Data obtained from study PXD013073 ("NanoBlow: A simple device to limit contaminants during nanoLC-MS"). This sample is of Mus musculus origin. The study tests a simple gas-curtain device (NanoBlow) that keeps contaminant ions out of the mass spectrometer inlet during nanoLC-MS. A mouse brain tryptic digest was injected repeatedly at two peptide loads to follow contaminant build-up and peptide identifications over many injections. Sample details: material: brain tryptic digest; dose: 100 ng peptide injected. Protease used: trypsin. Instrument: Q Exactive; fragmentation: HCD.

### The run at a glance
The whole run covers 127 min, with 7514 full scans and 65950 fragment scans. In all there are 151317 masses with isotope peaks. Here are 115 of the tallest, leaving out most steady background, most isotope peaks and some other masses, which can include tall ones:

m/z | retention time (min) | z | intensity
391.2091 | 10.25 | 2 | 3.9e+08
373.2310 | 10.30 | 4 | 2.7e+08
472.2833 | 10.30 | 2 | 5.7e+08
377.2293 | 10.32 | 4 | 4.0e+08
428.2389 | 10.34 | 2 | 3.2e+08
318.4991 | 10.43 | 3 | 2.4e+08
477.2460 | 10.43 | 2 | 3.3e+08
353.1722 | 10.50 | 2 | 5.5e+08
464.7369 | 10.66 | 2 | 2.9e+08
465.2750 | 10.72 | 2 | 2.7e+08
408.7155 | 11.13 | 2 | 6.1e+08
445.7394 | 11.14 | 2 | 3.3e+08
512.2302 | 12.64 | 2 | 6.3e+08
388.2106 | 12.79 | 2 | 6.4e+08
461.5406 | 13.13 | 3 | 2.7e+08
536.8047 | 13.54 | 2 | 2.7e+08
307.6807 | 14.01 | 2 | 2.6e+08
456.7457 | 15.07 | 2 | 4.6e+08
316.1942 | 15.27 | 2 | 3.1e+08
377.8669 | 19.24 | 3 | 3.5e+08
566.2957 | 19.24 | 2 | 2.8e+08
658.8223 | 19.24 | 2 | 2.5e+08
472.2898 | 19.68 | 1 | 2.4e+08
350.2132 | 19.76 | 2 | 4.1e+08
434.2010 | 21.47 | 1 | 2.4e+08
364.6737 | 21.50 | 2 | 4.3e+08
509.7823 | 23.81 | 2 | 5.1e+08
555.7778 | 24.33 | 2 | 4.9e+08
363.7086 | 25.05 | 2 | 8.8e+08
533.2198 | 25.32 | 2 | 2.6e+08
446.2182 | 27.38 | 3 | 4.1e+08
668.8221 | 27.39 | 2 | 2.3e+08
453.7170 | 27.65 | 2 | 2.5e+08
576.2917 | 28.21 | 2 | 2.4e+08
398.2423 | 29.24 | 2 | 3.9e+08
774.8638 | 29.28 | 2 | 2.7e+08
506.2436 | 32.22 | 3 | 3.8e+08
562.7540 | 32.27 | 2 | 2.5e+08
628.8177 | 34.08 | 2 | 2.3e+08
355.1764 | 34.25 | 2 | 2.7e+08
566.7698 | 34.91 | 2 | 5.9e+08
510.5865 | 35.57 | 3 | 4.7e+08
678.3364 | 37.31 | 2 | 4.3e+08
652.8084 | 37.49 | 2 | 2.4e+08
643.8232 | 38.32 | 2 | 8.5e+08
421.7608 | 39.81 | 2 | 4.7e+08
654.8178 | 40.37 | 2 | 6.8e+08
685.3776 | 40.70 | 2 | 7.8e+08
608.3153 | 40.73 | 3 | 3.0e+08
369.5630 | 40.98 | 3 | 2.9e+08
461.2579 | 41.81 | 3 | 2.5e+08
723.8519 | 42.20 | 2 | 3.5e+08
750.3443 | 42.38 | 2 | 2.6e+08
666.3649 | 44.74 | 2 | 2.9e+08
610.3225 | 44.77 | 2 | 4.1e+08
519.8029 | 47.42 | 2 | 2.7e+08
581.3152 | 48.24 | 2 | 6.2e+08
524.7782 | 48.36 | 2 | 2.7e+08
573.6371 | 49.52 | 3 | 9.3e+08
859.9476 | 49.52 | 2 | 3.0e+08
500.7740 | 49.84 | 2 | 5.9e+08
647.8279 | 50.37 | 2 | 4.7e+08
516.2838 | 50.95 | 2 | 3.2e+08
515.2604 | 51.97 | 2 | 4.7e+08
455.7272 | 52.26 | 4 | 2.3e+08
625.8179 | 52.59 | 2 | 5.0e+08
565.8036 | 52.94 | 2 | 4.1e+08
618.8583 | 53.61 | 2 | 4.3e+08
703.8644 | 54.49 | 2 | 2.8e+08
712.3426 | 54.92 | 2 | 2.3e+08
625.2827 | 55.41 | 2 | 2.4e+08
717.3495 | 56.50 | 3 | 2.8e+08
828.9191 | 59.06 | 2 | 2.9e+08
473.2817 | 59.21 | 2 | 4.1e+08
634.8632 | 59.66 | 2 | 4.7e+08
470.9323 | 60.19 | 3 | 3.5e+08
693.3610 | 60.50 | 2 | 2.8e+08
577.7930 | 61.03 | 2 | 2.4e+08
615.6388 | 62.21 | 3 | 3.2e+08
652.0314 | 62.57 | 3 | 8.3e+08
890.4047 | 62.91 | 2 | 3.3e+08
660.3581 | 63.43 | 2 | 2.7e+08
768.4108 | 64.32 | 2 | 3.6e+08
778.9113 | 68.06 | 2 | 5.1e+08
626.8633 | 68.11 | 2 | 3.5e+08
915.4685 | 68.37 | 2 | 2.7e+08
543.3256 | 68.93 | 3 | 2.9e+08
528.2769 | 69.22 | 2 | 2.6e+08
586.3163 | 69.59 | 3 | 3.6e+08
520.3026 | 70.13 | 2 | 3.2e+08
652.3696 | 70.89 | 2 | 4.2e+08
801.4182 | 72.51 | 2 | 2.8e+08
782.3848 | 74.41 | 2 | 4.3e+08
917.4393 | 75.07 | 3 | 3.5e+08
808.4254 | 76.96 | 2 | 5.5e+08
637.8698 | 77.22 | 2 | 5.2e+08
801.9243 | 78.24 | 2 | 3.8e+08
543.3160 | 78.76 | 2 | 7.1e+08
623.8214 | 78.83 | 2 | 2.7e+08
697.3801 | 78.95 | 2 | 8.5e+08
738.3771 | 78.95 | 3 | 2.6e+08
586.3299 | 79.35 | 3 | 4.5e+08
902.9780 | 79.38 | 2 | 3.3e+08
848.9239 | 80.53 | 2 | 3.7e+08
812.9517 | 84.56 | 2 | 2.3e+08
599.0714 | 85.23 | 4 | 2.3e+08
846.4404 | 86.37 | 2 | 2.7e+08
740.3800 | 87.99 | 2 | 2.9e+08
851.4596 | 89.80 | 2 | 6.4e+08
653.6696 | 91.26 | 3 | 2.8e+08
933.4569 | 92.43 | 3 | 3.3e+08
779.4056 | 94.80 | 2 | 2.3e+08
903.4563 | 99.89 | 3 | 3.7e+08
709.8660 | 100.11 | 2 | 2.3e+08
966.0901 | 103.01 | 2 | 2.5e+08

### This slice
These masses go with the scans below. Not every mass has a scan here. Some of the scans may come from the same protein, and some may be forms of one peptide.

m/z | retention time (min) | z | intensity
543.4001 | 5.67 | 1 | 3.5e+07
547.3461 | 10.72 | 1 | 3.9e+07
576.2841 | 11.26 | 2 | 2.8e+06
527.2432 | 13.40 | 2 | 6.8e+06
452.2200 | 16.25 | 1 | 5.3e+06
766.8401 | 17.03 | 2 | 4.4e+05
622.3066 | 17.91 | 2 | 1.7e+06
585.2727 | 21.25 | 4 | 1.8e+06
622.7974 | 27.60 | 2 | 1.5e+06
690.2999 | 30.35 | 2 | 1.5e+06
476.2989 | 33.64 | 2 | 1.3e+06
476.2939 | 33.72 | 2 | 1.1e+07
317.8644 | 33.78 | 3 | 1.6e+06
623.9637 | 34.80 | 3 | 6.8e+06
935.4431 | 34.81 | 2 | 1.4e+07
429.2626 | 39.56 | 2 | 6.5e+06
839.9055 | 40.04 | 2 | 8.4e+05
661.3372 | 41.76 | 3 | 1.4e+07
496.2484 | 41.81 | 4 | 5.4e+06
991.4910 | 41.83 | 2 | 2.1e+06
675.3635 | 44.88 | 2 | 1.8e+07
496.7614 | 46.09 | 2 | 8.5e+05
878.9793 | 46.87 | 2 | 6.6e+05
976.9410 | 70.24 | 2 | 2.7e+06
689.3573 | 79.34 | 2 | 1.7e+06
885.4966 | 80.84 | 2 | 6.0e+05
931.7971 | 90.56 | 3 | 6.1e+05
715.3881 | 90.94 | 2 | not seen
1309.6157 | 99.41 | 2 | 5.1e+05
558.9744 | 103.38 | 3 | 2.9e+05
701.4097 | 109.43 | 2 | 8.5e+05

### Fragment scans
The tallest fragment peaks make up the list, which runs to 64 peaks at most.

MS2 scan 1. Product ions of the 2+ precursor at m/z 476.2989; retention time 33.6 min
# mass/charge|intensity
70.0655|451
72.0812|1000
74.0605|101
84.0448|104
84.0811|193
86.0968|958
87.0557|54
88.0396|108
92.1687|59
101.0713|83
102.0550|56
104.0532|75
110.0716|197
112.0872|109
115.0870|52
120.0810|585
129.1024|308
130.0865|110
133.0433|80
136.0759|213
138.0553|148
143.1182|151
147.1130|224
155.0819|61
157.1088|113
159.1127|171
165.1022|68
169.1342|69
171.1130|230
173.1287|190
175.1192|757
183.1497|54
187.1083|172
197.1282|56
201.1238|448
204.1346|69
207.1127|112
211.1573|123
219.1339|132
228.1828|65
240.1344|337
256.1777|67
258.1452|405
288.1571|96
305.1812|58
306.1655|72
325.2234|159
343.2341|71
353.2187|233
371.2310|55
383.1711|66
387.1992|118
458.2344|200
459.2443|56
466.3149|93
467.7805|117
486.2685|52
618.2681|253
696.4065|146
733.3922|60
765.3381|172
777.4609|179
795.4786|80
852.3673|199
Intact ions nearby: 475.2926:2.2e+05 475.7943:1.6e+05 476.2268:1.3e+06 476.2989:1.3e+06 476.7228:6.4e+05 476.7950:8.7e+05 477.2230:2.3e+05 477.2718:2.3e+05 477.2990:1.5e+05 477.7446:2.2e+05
Matches:
1. RVPIPVDR, 90%
Source protein: Glycerol-3-phosphate dehydrogenase, mitochondrial (Gpd2, Q64521)
Identified fragments: immonium V = 72.0812; immonium L/I = 86.0968; y1+ = 175.1192; immonium P = 70.0655; b7+ = 777.4609; y6+ = 696.4065; precursor-NH3++ = 467.7805; y1-H2O+ = 157.1088; immonium R-NH3 = 112.0872; immonium D = 88.0396; b4+ = 466.3149; y7+ = 795.4786; b2+ = 256.1777; a2+ = 228.1828; y4+ = 486.2685

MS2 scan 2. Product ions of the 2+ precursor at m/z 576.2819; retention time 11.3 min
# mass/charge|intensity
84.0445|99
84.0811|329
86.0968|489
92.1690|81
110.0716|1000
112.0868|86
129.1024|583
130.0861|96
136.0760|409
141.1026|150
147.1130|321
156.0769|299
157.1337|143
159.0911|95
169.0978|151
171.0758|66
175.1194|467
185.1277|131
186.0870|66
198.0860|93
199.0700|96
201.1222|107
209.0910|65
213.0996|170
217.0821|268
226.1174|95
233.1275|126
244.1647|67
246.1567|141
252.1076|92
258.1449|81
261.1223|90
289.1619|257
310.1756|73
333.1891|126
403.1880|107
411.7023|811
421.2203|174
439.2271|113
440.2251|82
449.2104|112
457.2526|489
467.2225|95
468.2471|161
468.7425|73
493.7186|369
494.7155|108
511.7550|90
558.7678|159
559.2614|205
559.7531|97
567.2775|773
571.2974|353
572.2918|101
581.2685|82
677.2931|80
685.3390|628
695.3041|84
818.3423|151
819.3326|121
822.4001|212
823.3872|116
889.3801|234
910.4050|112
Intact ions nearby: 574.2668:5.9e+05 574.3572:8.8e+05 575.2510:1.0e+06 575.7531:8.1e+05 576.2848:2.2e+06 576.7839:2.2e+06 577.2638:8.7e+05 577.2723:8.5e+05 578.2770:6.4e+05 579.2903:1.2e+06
Matches:
1. ESLHNNPANR, 99%
Source protein: Voltage-dependent calcium channel gamma-3 subunit (Cacng3, Q9JJV5)
Identified fragments: immonium H = 110.0716; y7++ = 411.7023; precursor-H2O++ = 567.2775; y6+ = 685.3390; immonium L/I = 86.0968; y4+ = 457.2526; y1+ = 175.1194; y5+ = 571.2974; b2+ = 217.0821; y2+ = 289.1619; y7+ = 822.4001; y8++ = 468.2471; internal PA = 169.0978; internal PA-CO = 141.1026; a4+ = 439.2271; b4-H2O+ = 449.2104; y7-NH3++ = 403.1880; internal SL = 201.1222; immonium E-H2O = 84.0445; b2-H2O+ = 199.0700; b4+ = 467.2225; internal HN = 252.1076; y9++ = 511.7550; immonium R-NH3 = 112.0868; b6+ = 695.3041; b5+ = 581.2685; y4-NH3+ = 440.2251; internal AN = 186.0870

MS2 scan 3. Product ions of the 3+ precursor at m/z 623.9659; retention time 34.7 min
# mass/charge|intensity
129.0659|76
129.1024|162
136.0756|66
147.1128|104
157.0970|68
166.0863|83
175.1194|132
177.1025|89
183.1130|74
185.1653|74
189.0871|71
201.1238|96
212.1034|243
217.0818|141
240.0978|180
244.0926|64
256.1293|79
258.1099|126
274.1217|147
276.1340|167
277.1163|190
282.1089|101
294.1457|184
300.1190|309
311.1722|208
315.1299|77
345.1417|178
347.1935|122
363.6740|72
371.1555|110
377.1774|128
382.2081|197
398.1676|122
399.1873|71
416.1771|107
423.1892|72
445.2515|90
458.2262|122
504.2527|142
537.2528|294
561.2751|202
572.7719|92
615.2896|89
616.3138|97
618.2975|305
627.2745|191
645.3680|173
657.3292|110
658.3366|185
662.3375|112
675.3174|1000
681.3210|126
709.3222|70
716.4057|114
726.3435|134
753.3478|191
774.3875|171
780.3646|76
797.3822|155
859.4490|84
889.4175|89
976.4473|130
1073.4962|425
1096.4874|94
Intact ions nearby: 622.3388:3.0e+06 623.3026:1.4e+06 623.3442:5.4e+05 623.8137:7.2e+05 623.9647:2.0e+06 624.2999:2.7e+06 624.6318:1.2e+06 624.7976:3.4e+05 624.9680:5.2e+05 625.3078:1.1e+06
Matches:
1. TDGAAPNVAPSDVGGGGGTNR, 99%
Source protein: Contactin-1 (Cntn1, P12960)
Identified fragments: y8+ = 675.3174; y12+ = 1073.4962; internal PSD = 300.1190; y7+ = 618.2975; y12++ = 537.2528; internal PN = 212.1034; internal PNV = 311.1722; y6+ = 561.2751; internal APNV = 382.2081; b7+ = 627.2745; b4+ = 345.1417; y9+ = 774.3875; internal VG-CO = 129.1024; b9+ = 797.3822; y5+ = 504.2527; b2+ = 217.0818; b8+ = 726.3435; y1+ = 175.1194; y11+ = 976.4473; b5-H2O+ = 398.1676; internal APSD = 371.1555; b5+ = 416.1771; internal PSD-H2O = 282.1089; b12+ = 1096.4874; y13++ = 572.7719; y10+ = 889.4175; internal APS = 256.1293; internal DGAA = 315.1299; internal GA = 129.0659; a2+ = 189.0871; internal PSDV = 399.1873; b8-NH3+ = 709.3222; internal VG = 157.0970; internal DGA = 244.0926

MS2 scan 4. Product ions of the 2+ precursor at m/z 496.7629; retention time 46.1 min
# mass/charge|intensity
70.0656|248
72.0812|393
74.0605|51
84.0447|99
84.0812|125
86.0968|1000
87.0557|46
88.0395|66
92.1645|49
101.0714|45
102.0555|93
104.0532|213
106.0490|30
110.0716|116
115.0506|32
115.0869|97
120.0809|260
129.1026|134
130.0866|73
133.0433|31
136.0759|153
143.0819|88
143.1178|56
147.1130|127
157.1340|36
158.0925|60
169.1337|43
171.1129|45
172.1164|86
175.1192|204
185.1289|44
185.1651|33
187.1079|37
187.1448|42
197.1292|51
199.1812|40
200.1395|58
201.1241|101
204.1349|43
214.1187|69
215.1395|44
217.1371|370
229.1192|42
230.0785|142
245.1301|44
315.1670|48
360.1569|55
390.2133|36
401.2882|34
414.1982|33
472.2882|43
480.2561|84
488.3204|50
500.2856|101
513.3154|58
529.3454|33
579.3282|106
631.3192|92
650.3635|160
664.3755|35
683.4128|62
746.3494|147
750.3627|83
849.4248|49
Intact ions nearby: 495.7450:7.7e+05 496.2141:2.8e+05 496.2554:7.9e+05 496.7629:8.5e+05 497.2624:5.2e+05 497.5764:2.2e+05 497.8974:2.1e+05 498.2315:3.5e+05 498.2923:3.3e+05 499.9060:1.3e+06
Matches:
1. GGDIAVFASR, 99%
Source protein: Prickle-like protein 2 (Prickle2, Q80Y24) (or a close relative)
Identified fragments: immonium L/I = 86.0968; immonium V = 72.0812; immonium F = 120.0809; y1+ = 175.1192; y6+ = 650.3635; b3+ = 230.0785; y5+ = 579.3282; y4+ = 480.2561; immonium D = 88.0395; y1-NH3+ = 158.0925; a2+ = 87.0557; b5+ = 414.1982; b2+ = 115.0506

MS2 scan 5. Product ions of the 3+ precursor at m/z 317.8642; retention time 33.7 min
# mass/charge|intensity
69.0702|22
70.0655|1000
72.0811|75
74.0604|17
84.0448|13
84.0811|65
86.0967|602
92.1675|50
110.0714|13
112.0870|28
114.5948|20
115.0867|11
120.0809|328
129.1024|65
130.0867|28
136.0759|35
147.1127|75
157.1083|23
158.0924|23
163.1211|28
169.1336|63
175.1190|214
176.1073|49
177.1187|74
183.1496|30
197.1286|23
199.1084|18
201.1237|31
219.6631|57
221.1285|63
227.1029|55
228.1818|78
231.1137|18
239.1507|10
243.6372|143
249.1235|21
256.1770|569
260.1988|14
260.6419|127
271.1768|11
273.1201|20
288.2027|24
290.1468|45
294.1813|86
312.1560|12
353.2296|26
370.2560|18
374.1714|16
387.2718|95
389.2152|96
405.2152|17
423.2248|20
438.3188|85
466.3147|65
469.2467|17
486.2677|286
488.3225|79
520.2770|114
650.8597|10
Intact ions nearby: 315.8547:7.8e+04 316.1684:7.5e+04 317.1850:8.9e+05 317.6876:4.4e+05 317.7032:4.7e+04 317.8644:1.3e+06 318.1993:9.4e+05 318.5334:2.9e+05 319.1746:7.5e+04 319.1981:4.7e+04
Same neutral mass as scan 1, at another charge and at about the same time. Shared peaks include that scan's b2+, b4+, y1+ and y4+.
Matches:
1. RVPIPVDR, 99%
Source protein: Glycerol-3-phosphate dehydrogenase, mitochondrial (Gpd2, Q64521)
Identified fragments: immonium P = 70.0655; immonium L/I = 86.0967; b2+ = 256.1770; b2-NH3++ = 120.0809; y4+ = 486.2677; y1+ = 175.1190; y4++ = 243.6372; y3+ = 389.2152; a4+ = 438.3188; a2+ = 228.1818; immonium V = 72.0811; b3++ = 177.1187; b4+ = 466.3147; internal VP-CO = 169.1336; y2+ = 290.1468; immonium R-NH3 = 112.0870; b3+ = 353.2296; internal VP = 197.1286; y1-NH3+ = 158.0924; y1-H2O+ = 157.1083; y2-NH3+ = 273.1201; internal PVD = 312.1560; b2-NH3+ = 239.1507

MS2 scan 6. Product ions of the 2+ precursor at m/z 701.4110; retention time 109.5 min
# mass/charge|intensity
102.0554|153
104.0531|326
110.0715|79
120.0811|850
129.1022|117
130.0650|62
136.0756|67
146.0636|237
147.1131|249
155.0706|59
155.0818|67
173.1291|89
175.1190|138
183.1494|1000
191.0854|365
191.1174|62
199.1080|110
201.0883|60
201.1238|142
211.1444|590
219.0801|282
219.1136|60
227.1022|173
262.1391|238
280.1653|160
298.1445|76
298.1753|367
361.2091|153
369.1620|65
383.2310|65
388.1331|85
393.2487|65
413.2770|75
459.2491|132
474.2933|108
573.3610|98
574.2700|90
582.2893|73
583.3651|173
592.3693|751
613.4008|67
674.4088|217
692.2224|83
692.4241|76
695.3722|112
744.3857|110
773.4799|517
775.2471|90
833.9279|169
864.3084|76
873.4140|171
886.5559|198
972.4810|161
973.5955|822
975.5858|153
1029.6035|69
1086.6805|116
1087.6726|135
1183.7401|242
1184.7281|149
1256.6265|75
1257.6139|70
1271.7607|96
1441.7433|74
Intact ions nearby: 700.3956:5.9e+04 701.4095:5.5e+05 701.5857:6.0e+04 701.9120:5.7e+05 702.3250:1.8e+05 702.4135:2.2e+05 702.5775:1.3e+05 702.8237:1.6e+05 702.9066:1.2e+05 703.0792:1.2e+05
Matches:
1. MSPLSIVTVLVDK, 99%
Source protein: Acyl-coenzyme A thioesterase 9, mitochondrial (Acot9, Q9R0X4)
Identified fragments: y9+ = 973.5955; y11++ = 592.3693; y7+ = 773.4799; internal SPL = 298.1753; a2+ = 191.0854; immonium M = 104.0531; b2+ = 219.0801; y1+ = 147.1131; y11+ = 1183.7401; y2+ = 262.1391; y6+ = 674.4088; y8+ = 886.5559; y11-H2O++ = 583.3651; internal SPL-H2O = 280.1653; y3+ = 361.2091; y1-H2O+ = 129.1022; y10+ = 1086.6805; y4+ = 474.2933; y5+ = 573.3610; internal LSIV = 413.2770
Probably mixed in: MC[+57.0215]DPGMTAFEPEALGNLVEGLDFHR, charge 4, m/z 702.32; its peaks: y1+ = 175.1190; y3+ = 459.2491; y4+ = 574.2700; b6+ = 692.2224; y6+ = 744.3857; b8+ = 864.3084

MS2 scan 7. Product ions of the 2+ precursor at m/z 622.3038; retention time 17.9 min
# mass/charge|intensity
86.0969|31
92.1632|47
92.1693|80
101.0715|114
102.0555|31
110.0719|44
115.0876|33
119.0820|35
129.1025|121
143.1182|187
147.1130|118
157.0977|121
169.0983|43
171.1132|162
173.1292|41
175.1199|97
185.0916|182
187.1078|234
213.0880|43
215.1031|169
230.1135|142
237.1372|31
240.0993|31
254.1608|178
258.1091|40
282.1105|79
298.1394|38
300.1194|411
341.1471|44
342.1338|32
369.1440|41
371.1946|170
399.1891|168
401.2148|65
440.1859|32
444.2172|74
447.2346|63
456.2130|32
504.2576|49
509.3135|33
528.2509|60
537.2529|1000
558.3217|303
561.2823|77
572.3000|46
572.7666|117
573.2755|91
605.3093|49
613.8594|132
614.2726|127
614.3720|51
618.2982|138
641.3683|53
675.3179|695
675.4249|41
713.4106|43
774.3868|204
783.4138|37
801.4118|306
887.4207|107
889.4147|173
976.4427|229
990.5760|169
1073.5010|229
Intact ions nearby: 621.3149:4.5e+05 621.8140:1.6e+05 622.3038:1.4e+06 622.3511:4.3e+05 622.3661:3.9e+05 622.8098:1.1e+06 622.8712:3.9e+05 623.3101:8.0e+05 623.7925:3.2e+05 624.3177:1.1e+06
Compared with scan 3, this peptide measures about 626.28 Da lighter. Shared peaks include scan 3's y7+, y8+, y9+, y10+, y11+, y12+, y12++ and y13++.
Matches:
1. VAPSDVGGGGGTNR, 99%
Source protein: Contactin-1 (Cntn1, P12960)
Identified fragments: y12++ = 537.2529; y8+ = 675.3179; internal PSD = 300.1194; internal DV-CO = 187.1078; y11+ = 976.4427; y12+ = 1073.5010; y9+ = 774.3868; a2+ = 143.1182; internal PS = 185.0916; y10+ = 889.4147; internal DV = 215.1031; internal PSDV = 399.1891; b2+ = 171.1132; y7+ = 618.2982; internal VG = 157.0977; internal VG-CO = 129.1025; y13++ = 572.7666; y1+ = 175.1199; internal PSD-H2O = 282.1105; y6+ = 561.2823; y4+ = 447.2346; y12-H2O++ = 528.2509; y5+ = 504.2576; internal AP = 169.0983; internal PSDVG = 456.2130

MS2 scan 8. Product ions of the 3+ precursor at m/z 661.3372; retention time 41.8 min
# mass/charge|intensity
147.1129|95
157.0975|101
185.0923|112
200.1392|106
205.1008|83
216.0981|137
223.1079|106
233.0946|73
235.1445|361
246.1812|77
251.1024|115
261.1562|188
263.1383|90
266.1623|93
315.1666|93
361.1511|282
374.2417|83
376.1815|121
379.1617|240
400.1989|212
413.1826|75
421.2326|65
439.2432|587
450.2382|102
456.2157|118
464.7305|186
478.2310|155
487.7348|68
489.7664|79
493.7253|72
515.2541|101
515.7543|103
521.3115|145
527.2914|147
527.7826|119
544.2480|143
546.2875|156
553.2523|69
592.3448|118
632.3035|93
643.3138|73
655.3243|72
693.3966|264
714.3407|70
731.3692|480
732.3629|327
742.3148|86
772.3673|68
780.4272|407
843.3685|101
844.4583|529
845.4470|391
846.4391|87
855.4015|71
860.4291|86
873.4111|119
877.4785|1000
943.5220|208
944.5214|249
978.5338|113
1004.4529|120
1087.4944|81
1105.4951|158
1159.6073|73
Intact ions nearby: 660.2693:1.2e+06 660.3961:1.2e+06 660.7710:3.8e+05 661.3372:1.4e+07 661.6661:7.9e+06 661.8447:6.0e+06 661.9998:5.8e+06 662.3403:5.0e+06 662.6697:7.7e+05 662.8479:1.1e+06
Matches:
1. YVHKDETMTPSTAFQVK, 99%
Source protein: Contactin-1 (Cntn1, P12960)
Identified fragments: y8+ = 877.4785; y8++ = 439.2432; y7+ = 780.4272; a2+ = 235.1445; y6+ = 693.3966; b3+ = 400.1989; y4++ = 261.1562; b9+ = 1105.4951; y10-H2O++ = 546.2875; y4+ = 521.3115; b9-H2O++ = 544.2480; b8+ = 1004.4529; b7+ = 873.4111; y5+ = 592.3448; y9+ = 978.5338; internal PS = 185.0923; internal PS-CO = 157.0975; y1+ = 147.1129; internal HK = 266.1623; internal PSTAFQ = 632.3035; b2+ = 263.1383; y15++ = 860.4291; internal TM-CO = 205.1008; y3+ = 374.2417; b9-H2O+ = 1087.4944; y9++ = 489.7664; y2+ = 246.1812; b5+ = 643.3138; internal TM = 233.0946; precursor-H2O+++ = 655.3243; b8-H2O++ = 493.7253; b7-H2O+ = 855.4015; b9++ = 553.2523; b6+ = 772.3673

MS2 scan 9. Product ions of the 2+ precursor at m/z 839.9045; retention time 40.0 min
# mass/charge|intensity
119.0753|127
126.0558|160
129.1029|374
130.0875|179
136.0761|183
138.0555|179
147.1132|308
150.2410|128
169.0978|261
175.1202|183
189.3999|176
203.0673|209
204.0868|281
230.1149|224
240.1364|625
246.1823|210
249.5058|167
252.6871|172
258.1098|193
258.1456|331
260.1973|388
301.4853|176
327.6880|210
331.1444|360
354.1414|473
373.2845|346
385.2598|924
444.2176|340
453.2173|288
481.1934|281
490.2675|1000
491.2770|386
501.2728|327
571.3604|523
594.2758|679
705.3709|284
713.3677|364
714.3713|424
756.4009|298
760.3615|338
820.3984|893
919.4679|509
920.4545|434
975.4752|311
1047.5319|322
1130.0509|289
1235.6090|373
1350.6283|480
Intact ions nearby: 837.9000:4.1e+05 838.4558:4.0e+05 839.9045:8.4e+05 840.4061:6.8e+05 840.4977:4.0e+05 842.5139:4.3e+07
Matches:
1. VSAADSTQVDGGTPM[+15.9949]VK, 99%
Source protein: Band 4.1-like protein 1 (Epb41l1, Q9Z2H5)
Identified fragments: y4+ = 490.2675; y8+ = 820.3984; b3-H2O+ = 240.1364; y9+ = 919.4679; y13+ = 1350.6283; y1-H2O+ = 129.1029; y12+ = 1235.6090; b5+ = 444.2176; b8+ = 760.3615; b3+ = 258.1456; y10+ = 1047.5319; y1+ = 147.1132; y8-CH4SO+ = 756.4009; y7+ = 705.3709; b2-H2O+ = 169.0978; internal SAA = 230.1149; y2+ = 246.1823; internal AAD = 258.1098; y1-NH3+ = 130.0875

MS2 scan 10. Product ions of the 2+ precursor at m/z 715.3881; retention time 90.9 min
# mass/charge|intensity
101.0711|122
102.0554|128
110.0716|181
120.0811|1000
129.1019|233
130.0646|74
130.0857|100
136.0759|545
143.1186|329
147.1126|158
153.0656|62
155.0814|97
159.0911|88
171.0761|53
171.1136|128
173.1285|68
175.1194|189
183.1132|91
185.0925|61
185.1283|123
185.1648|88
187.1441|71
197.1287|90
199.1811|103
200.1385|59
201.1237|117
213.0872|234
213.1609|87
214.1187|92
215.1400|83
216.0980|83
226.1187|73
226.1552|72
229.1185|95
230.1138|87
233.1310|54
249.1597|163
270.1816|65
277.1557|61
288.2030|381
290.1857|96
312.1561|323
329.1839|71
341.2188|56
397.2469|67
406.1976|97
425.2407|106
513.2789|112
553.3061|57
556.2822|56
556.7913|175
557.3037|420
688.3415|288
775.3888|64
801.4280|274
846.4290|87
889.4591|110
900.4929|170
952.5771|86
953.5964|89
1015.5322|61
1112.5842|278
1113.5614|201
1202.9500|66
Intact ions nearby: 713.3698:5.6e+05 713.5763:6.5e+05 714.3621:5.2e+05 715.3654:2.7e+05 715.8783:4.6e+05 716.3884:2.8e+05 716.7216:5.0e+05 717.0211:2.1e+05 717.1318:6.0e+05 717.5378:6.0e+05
Matches:
1. LGFPDVIMPGDIR, 99%
Source protein: Dedicator of cytokinesis protein 3 (Dock3, Q8CIQ7)
Identified fragments: immonium F = 120.0811; y5+ = 557.3037; y2+ = 288.2030; a2+ = 143.1186; internal PDV = 312.1561; y6+ = 688.3415; y10+ = 1112.5842; y7+ = 801.4280; internal PD = 213.0872; y1+ = 175.1194; y10++ = 556.7913; y8+ = 900.4929; b2+ = 171.1136; internal DI-CO = 201.1237; internal PDVI = 425.2407; internal PG = 155.0814; a3+ = 290.1857; internal DI = 229.1185; internal VI-CO = 185.1648; internal VI = 213.1609; y9+ = 1015.5322; internal PD-CO = 185.0925; internal PDVIM = 556.2822

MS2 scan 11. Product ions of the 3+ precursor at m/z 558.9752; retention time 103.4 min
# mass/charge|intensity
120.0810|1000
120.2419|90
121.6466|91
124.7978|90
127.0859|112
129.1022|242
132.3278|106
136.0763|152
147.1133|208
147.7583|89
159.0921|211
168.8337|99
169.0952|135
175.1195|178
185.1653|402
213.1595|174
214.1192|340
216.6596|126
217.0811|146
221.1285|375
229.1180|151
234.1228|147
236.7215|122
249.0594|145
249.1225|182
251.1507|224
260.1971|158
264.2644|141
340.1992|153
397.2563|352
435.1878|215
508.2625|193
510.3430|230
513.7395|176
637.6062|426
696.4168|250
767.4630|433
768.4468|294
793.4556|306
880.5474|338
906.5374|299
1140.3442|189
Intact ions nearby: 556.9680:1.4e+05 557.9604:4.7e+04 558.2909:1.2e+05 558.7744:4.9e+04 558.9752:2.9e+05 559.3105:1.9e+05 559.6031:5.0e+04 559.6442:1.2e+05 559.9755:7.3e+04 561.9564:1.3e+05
Matches:
1. VNFSEAFIAWIHIK, 99%
Source protein: V-type proton ATPase subunit C 1 (Atp6v1c1, Q9Z1G3) (or a close relative)
Identified fragments: immonium F = 120.0810; y6+ = 767.4630; y3+ = 397.2563; b2+ = 214.1192; y7+ = 880.5474; y5+ = 696.4168; y1-H2O+ = 129.1022; y4+ = 510.3430; internal FSEA = 435.1878; immonium W = 159.0921; y1+ = 147.1133; y2+ = 260.1971; y5-NH3++ = 340.1992

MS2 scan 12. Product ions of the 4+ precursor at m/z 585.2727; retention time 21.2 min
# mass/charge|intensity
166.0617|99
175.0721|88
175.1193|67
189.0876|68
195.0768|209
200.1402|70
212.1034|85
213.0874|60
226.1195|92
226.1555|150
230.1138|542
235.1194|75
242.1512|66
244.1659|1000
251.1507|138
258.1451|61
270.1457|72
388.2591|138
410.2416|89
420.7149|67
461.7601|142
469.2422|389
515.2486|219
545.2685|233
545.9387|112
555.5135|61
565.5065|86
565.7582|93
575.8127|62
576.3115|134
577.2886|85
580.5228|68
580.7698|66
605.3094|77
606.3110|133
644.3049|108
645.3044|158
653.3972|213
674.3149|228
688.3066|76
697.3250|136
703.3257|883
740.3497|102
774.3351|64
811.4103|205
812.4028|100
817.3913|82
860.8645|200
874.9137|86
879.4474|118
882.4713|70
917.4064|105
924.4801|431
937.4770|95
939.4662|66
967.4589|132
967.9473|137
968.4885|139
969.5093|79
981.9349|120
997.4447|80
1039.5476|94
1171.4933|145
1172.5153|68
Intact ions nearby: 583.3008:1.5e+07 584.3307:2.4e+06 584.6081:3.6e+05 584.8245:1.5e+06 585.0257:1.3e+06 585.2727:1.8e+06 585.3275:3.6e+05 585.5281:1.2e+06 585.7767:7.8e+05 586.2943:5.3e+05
Matches:
1. TQSSGQDGRPQEEPHAEDLQK isolated at M+1, 80%
2. TQSSGQ[+0.9840]DGRPQEEPHAEDLQK, 10%
The 1 Da shift has two readings: isotope or deamidation.
Source protein: Phosphatidylinositol 4-phosphate 5-kinase type-1 gamma (Pip5k1c, O70161)
Identified fragments (top candidate): y19+++ = 703.3257; b2+ = 230.1138; y8++ = 469.2422; y14+++ = 545.2685; y18+++ = 674.3149; y17+++ = 645.3044; y3+ = 388.2591; y17++ = 967.4589; b9+ = 917.4064; y8+ = 937.4770; y15++ = 874.9137; b2-H2O+ = 212.1034; b19+++ = 688.3066; precursor-H2O++++ = 580.5228; y7++ = 420.7149; precursor-NH3++++ = 580.7698; y2-NH3+ = 258.1451; b2-NH3+ = 213.0874

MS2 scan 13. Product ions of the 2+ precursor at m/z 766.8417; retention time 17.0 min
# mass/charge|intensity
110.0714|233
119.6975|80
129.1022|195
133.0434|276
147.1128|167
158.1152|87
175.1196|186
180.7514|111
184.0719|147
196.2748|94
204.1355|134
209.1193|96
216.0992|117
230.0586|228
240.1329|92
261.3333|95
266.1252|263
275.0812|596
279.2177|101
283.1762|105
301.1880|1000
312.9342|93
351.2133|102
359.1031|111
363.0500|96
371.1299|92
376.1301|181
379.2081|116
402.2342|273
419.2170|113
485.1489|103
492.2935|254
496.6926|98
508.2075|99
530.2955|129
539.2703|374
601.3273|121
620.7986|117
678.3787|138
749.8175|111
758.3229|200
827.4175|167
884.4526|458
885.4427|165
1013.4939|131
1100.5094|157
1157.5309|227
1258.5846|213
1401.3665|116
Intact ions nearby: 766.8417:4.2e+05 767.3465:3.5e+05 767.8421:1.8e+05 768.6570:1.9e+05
Matches:
1. C[+57.0215]NTGSEGPEAQTPGK, 99%
Source protein: Membrane-associated phosphatidylinositol transfer protein 1 (Pitpnm1, O35954)
Identified fragments: y3+ = 301.1880; b2+ = 275.0812; y9+ = 884.4526; a1+ = 133.0434; y4+ = 402.2342; y12+ = 1157.5309; y13+ = 1258.5846; precursor-NH3++ = 758.3229; y1-H2O+ = 129.1022; b3+ = 376.1301; y8+ = 827.4175; y1+ = 147.1128; y11+ = 1100.5094; y2+ = 204.1355; y10+ = 1013.4939; y5+ = 530.2955; y6+ = 601.3273; y13-H2O++ = 620.7986; internal NT = 216.0992; b3-NH3+ = 359.1031; y3-H2O+ = 283.1762

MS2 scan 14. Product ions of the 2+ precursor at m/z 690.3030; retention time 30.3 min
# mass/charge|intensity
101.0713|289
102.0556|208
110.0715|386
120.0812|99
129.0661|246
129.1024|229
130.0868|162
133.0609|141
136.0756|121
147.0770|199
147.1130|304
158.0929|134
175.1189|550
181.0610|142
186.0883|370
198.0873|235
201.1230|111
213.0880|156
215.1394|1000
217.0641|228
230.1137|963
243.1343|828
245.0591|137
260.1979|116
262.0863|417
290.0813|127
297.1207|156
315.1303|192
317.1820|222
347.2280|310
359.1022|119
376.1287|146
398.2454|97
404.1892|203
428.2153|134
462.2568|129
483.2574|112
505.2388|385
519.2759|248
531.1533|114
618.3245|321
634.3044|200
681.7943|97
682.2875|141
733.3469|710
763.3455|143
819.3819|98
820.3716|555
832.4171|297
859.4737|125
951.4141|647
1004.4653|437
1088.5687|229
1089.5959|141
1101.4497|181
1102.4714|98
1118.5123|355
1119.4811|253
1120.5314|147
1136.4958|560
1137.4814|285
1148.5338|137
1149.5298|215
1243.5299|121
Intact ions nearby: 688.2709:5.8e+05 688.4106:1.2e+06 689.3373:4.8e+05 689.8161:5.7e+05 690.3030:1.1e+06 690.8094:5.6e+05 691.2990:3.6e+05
Matches:
1. M[+15.9949]NNGDVDLTNDR, 99%
Source protein: Contactin-1 (Cntn1, P12960)
Identified fragments: y6+ = 733.3469; y1+ = 175.1189; y9+ = 1004.4653; b2+ = 262.0863; y4+ = 505.2388; y10+ = 1118.5123; y5+ = 618.3245; y7+ = 832.4171; b2-CH4SO+ = 198.0873; y3+ = 404.1892; b3+ = 376.1287; b2-NH3+ = 245.0591; y1-NH3+ = 158.0929; b3-NH3+ = 359.1022; b5-NH3+ = 531.1533

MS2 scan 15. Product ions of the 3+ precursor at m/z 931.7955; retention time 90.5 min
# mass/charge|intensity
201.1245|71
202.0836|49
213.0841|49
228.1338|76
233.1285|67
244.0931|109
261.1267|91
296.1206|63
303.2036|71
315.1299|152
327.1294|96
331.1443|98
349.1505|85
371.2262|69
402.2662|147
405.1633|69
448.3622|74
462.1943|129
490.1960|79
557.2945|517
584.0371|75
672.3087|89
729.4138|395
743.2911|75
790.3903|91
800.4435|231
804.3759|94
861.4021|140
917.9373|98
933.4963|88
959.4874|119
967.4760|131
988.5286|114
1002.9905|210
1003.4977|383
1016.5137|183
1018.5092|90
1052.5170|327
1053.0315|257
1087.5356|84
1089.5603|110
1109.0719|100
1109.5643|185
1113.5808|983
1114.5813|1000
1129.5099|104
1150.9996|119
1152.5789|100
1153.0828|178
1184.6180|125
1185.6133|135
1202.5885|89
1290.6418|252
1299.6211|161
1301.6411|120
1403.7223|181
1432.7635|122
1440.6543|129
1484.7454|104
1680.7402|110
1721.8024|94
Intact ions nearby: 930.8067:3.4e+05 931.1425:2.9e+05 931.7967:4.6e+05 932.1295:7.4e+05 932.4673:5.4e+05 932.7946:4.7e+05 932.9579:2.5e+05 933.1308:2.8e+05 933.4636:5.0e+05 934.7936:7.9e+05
Matches:
1. GDGPYSLVAVINSAQDAPSEAPTEVGVK, carrying a sodium ion in place of a proton (+21.982 Da) at an undetermined site, 90%
Source protein: Contactin-1 (Cntn1, P12960)
Identified fragments: y11+ 13C = 1114.5813; y11+ = 1113.5808; y11++ = 557.2945; y7+ = 729.4138; y20++ 13C = 1003.4977; y21++ = 1052.5170; y8+ = 800.4435; y20++ = 1002.9905; y22++ 13C = 1109.5643; y10+ = 1016.5137; y23++ 13C = 1153.0828; y4+ = 402.2662; y17++ = 861.4021; y12+ 13C = 1185.6133; y19++ = 967.4760; a5+ = 462.1943; y12+ = 1184.6180; b10+ = 959.4874; y22++ = 1109.0719; y23++ = 1152.5789; y18++ = 917.9373; b4+ = 327.1294; y17+ = 1721.8024; y16++ = 804.3759; b7-H2O+ = 672.3087; b5+ = 490.1960; internal IN = 228.1338; y3+ = 303.2036; internal SL = 201.1245; internal SLVA = 371.2262; a3+ = 202.0836

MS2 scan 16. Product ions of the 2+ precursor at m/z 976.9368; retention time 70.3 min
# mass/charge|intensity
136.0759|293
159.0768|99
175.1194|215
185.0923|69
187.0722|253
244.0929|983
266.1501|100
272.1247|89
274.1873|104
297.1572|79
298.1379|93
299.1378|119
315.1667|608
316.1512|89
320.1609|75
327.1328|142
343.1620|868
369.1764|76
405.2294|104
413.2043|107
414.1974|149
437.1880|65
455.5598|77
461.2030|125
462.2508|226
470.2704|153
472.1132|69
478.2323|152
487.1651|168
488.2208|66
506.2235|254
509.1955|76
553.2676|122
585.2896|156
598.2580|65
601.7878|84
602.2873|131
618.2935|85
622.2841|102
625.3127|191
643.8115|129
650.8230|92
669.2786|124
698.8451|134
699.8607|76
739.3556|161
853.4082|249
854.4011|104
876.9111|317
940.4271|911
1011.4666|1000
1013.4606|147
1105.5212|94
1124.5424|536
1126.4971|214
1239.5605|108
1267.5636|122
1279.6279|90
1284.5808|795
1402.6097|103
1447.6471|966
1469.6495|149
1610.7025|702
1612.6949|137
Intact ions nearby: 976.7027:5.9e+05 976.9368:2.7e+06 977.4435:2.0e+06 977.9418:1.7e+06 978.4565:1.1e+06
Matches:
1. DAGVYYC[+57.0215]LASNNYGMVR, 99%
Source protein: Contactin-1 (Cntn1, P12960)
Identified fragments: y9+ = 1011.4666; b3+ = 244.0929; y12+ = 1447.6471; y8+ = 940.4271; b4+ = 343.1620; y11+ = 1284.5808; y13+ = 1610.7025; a4+ = 315.1667; y10+ = 1124.5424; immonium Y = 136.0759; b5+ = 506.2235; b2+ = 187.0722; y7+ = 853.4082; y4+ = 462.2508; y1+ = 175.1194; y5+ = 625.3127; internal YYC[+57.0215] = 487.1651; y6+ = 739.3556; a5+ = 478.2323; internal YY = 327.1328; b6+ = 669.2786; y11-NH3+ = 1267.5636; internal YY-CO = 299.1378; y3+ = 405.2294; y2+ = 274.1873; a2+ = 159.0768; internal GVY = 320.1609; b5-H2O+ = 488.2208; internal YC[+57.0215]L = 437.1880

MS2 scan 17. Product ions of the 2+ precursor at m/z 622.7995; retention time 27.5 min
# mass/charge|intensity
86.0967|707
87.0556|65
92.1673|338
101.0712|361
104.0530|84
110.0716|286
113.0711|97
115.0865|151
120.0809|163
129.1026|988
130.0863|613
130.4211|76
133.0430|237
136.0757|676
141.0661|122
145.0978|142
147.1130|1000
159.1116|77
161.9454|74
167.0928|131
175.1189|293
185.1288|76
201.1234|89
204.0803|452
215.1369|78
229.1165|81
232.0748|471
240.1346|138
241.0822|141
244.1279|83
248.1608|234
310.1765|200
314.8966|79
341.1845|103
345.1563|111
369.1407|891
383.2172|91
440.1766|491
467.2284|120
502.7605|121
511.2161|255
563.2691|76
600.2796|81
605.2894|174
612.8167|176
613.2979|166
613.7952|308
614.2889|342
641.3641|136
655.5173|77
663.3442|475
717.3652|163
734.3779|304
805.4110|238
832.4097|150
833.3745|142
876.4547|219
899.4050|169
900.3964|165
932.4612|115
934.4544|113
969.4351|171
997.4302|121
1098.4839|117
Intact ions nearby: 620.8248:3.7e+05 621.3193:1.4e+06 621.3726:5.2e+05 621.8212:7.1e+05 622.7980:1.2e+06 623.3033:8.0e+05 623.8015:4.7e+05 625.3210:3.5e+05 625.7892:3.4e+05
Matches:
1. [-17.0265]-QAEGAQSKADEK, 80%
Source protein: Phosphatidylinositol 4-phosphate 5-kinase type-1 gamma (Pip5k1c, O70161), if the peptide is right
Identified fragments: y1+ = 147.1130; y1-H2O+ = 129.1026; b4+ = 369.1407; y1-NH3+ = 130.0863; b5+ = 440.1766; immonium Q = 101.0712; precursor-NH3++ = 614.2889; precursor-H2O++ = 613.7952; y7+ = 805.4110; y8+ = 876.4547; b10+ = 969.4351; y9++ = 467.2284; b11+ = 1098.4839

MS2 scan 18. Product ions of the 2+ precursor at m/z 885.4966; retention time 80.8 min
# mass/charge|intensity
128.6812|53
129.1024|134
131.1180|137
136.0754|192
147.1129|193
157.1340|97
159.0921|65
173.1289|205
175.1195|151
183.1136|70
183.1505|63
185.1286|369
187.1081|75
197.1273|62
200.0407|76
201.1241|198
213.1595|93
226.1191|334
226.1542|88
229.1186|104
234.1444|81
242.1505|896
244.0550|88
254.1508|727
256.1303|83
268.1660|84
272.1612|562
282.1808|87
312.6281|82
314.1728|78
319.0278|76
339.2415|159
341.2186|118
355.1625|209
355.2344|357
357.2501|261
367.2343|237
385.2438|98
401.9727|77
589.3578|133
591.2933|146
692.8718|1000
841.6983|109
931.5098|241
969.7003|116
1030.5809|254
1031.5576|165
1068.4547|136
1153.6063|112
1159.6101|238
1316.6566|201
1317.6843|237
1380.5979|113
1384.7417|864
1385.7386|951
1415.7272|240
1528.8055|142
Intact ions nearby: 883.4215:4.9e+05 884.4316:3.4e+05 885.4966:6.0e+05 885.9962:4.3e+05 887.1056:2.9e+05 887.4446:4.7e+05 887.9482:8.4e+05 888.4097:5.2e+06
Matches:
1. LQIVEQQNLIDELSK, 95%
Source protein: Janus kinase and microtubule-interacting protein 3 (Jakmip3, Q5DTN8)
Identified fragments: b2+ = 242.1505; b3+ = 355.2344; y8+ = 931.5098; y12+ = 1415.7272; y11+ = 1316.6566; y1+ = 147.1129; y5+ = 591.2933; y13+ = 1528.8055; y1-H2O+ = 129.1024; y2+ = 234.1444
Probably mixed in: IASLPQEVQDVSLLEK, charge 2, m/z 884.99; its peaks: b2+ = 185.1286; b3+ = 272.1612; b4+ = 385.2438; y5+ = 589.3578; y9+ = 1030.5809

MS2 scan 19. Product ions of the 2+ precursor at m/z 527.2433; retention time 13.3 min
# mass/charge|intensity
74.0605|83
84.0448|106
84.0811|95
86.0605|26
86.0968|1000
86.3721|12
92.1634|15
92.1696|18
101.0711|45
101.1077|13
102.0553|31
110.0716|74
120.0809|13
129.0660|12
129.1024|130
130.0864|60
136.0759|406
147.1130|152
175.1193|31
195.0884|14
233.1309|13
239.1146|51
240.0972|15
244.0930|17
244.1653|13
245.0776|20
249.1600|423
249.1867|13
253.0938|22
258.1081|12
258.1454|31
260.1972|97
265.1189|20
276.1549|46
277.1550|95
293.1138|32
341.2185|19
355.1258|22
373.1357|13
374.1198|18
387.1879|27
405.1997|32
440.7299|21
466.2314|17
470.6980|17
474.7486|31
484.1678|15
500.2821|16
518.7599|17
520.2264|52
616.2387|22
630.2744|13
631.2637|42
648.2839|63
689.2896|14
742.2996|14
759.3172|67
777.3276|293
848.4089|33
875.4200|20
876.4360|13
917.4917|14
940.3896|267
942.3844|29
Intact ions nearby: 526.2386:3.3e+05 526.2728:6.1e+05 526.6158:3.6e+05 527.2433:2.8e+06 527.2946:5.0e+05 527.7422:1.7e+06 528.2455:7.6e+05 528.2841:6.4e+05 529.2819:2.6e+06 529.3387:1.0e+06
Matches:
1. IYEQDEEK, 99%
Source protein: Glyoxalase domain-containing protein 4 (Glod4, Q9CPV4)
Identified fragments: immonium L/I = 86.0968; a2+ = 249.1600; immonium Y = 136.0759; y6+ = 777.3276; y7+ = 940.3896; y1+ = 147.1130; y1-H2O+ = 129.1024; immonium E-H2O = 84.0448; immonium K-NH3 = 84.0811; b2+ = 277.1550; y6-H2O+ = 759.3172; y5+ = 648.2839; y1-NH3+ = 130.0864; y4+ = 520.2264; y2+ = 276.1549; immonium Q = 101.0711; internal YE = 293.1138; y3+ = 405.1997; y2-H2O+ = 258.1454; immonium E = 102.0553; y3-H2O+ = 387.1879; internal EQD-H2O = 355.1258; internal YE-CO = 265.1189; internal DE = 245.0776; internal DEE = 374.1198; y7++ = 470.6980; internal QD = 244.0930; internal EQ-H2O = 240.0972; y5-H2O+ = 630.2744; internal EQD = 373.1357; immonium K = 101.1077; internal EQ = 258.1081

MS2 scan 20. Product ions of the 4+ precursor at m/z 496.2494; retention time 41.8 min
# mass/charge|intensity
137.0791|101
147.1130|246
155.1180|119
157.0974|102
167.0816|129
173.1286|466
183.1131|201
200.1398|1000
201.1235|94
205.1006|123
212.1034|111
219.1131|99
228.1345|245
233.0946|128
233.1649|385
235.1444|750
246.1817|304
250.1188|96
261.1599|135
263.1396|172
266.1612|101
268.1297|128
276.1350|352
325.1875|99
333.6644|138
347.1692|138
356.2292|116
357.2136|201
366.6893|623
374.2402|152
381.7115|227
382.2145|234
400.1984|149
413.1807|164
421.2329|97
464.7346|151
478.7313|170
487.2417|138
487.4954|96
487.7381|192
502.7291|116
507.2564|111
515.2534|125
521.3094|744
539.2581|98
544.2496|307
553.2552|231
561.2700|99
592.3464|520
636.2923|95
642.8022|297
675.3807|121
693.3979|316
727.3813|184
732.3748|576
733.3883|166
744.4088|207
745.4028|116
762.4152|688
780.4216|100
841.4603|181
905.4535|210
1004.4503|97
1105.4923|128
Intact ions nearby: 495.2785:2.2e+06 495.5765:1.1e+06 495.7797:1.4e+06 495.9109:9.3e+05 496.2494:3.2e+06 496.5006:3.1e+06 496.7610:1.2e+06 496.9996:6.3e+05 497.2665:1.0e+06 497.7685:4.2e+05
Same neutral mass as scan 8, at another charge and at about the same time. Recurring here: that scan's y1+, y2+, y3+, y4+, y4++, y5+, y6+ and y7+.
Matches:
1. YVHKDETMTPSTAFQVK, 99%
Source protein: Contactin-1 (Cntn1, P12960)
Identified fragments: a2+ = 235.1444; y4+ = 521.3094; y7-H2O+ = 762.4152; y5+ = 592.3464; y6+ = 693.3979; b9-H2O++ = 544.2496; y2+ = 246.1817; y1+ = 147.1130; b9++ = 553.2552; y7-H2O++ = 381.7115; y3-NH3+ = 357.2136; b2+ = 263.1396; y3+ = 374.2402; b3+ = 400.1984; internal AFQ = 347.1692; y4++ = 261.1599; b9+ = 1105.4923; y6-H2O+ = 675.3807; b8++ = 502.7291; y3-H2O+ = 356.2292; y7+ = 780.4216; b8+ = 1004.4503; b11-H2O++ = 636.2923

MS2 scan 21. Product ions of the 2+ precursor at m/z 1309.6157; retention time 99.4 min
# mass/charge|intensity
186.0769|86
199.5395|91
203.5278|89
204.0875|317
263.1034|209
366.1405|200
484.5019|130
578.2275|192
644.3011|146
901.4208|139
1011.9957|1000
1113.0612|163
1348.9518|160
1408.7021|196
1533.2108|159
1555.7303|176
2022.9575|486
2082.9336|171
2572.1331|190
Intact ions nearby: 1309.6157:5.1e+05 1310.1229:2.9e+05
Matches:
1. DFMTTPPC[+57.0215]ITTETISTTMENSLK, 60%
Source protein: Band 4.1-like protein 1 (Epb41l1, Q9Z2H5), if the peptide is right
Identified fragments: y18++ = 1011.9957; y18+ = 2022.9575; b2+ = 263.1034; b5-H2O+ = 578.2275; y14+ = 1555.7303

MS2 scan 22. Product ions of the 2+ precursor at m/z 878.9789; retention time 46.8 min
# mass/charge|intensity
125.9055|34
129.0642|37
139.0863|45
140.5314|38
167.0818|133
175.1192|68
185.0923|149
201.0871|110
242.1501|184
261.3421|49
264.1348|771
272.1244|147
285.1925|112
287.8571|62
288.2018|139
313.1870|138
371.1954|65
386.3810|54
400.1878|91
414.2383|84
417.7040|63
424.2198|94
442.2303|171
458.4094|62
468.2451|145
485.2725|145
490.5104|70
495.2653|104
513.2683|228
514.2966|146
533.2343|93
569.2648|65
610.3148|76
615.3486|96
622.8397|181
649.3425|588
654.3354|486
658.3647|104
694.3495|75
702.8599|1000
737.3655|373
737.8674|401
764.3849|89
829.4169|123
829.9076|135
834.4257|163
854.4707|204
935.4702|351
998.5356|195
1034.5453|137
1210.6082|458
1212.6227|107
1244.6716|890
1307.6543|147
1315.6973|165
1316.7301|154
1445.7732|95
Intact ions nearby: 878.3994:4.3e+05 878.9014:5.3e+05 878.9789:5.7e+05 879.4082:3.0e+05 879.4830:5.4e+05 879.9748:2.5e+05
Matches:
1. AGLAEAPLVTGQPGPGHGK, 99%
Source protein: Phosphatidylinositol 4-phosphate 5-kinase type-1 gamma (Pip5k1c, O70161)
Identified fragments: y13+ = 1244.6716; y7+ = 649.3425; y10+ = 935.4702; b6+ = 513.2683; b3+ = 242.1501; y13++ = 622.8397; b5+ = 442.2303; y14+ = 1315.6973; y9+ = 834.4257; internal AEA = 272.1244; y10++ = 468.2451; a6+ = 485.2725; b4+ = 313.1870; y11+ = 1034.5453; a4+ = 285.1925; y5+ = 495.2653; y14++ = 658.3647; b5-H2O+ = 424.2198; a5+ = 414.2383; b7+ = 610.3148; internal GLAE = 371.1954; b2+ = 129.0642

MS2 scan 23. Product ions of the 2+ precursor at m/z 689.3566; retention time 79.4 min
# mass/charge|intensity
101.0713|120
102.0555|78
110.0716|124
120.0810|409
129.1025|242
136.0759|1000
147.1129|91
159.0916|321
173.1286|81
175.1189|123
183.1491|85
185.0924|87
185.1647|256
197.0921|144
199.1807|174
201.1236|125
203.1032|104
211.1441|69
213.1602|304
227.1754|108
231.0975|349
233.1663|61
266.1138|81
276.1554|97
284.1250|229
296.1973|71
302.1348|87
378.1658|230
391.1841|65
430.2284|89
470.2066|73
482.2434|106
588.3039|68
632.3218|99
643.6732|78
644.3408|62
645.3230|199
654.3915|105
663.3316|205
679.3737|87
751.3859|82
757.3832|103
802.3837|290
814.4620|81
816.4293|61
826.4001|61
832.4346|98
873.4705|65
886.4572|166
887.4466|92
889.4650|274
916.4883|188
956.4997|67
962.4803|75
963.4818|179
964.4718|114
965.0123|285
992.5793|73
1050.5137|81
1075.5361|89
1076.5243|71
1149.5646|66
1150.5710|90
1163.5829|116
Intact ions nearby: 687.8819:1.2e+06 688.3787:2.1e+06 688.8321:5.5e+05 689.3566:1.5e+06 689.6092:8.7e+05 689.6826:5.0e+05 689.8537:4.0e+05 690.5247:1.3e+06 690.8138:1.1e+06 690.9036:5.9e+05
Matches:
1. TEFWLISAPGEK, 99%
Source protein: V-type proton ATPase subunit C 1 (Atp6v1c1, Q9Z1G3)
Identified fragments: immonium F = 120.0810; b2+ = 231.0975; immonium W = 159.0916; y1-H2O+ = 129.1025; b3+ = 378.1658; a2+ = 203.1032; y2+ = 276.1554; y1+ = 147.1129; y4+ = 430.2284; y8+ = 814.4620; immonium E = 102.0555; y6+ = 588.3039

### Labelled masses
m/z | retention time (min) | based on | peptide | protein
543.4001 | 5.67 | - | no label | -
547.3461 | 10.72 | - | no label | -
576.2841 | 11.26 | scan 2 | ESLHNNPANR | Cacng3
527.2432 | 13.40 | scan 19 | IYEQDEEK | Glod4
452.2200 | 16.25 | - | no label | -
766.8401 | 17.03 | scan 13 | C[+57.0215]NTGSEGPEAQTPGK | Pitpnm1
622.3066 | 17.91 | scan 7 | VAPSDVGGGGGTNR | Cntn1
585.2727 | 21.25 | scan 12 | TQSSGQDGRPQEEPHAEDLQK isolated at M+1 (uncertain) | Pip5k1c
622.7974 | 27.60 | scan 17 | [-17.0265]-QAEGAQSKADEK (uncertain) | Pip5k1c, if the peptide is right
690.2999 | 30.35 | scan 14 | M[+15.9949]NNGDVDLTNDR | Cntn1
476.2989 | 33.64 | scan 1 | RVPIPVDR | Gpd2
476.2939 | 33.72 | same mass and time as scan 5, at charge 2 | RVPIPVDR | Gpd2
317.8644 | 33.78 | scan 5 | RVPIPVDR | Gpd2
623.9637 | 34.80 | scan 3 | TDGAAPNVAPSDVGGGGGTNR | Cntn1
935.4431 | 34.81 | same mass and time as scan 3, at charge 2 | TDGAAPNVAPSDVGGGGGTNR | Cntn1
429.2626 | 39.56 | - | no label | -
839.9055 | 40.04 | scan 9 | VSAADSTQVDGGTPM[+15.9949]VK | Epb41l1
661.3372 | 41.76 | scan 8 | YVHKDETMTPSTAFQVK | Cntn1
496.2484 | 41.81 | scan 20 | YVHKDETMTPSTAFQVK | Cntn1
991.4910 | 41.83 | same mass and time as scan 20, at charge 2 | YVHKDETMTPSTAFQVK | Cntn1
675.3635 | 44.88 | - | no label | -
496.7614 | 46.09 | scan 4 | GGDIAVFASR | Prickle2 (or a close relative)
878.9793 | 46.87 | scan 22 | AGLAEAPLVTGQPGPGHGK | Pip5k1c
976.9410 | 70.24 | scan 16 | DAGVYYC[+57.0215]LASNNYGMVR | Cntn1
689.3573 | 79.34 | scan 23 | TEFWLISAPGEK | Atp6v1c1
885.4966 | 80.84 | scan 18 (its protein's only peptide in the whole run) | LQIVEQQNLIDELSK | Jakmip3 (rests on one peptide)
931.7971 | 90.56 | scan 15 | GDGPYSLVAVINSAQDAPSEAPTEVGVK with a sodium ion in place of a proton (+21.982 Da) (unlocalised) | Cntn1
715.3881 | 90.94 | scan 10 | LGFPDVIMPGDIR | Dock3
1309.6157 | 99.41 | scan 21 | DFMTTPPC[+57.0215]ITTETISTTMENSLK (uncertain) | Epb41l1, if the peptide is right
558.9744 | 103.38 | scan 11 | VNFSEAFIAWIHIK | Atp6v1c1 (or a close relative)
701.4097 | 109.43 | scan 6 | MSPLSIVTVLVDK | Acot9

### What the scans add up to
- Scans 3, 7, 8, 14, 15, 16 and 20: 6 peptides of Contactin-1 (Cntn1, P12960). These scans cover residues 79-90, 108-124, 703-723, 769-785 and 793-820 of its 1020 residues.
- Scans 11 and 23: 2 peptides of V-type proton ATPase subunit C 1 (Atp6v1c1, Q9Z1G3). These scans cover residues 2-13 and 285-298 of its 382 residues. 1 of the peptides could also come from a close relative.
- Scans 12 and 22: 2 peptides of Phosphatidylinositol 4-phosphate 5-kinase type-1 gamma (Pip5k1c, O70161). These scans cover residues 38-56 and 552-572 of its 661 residues. Scan 17 may belong here too.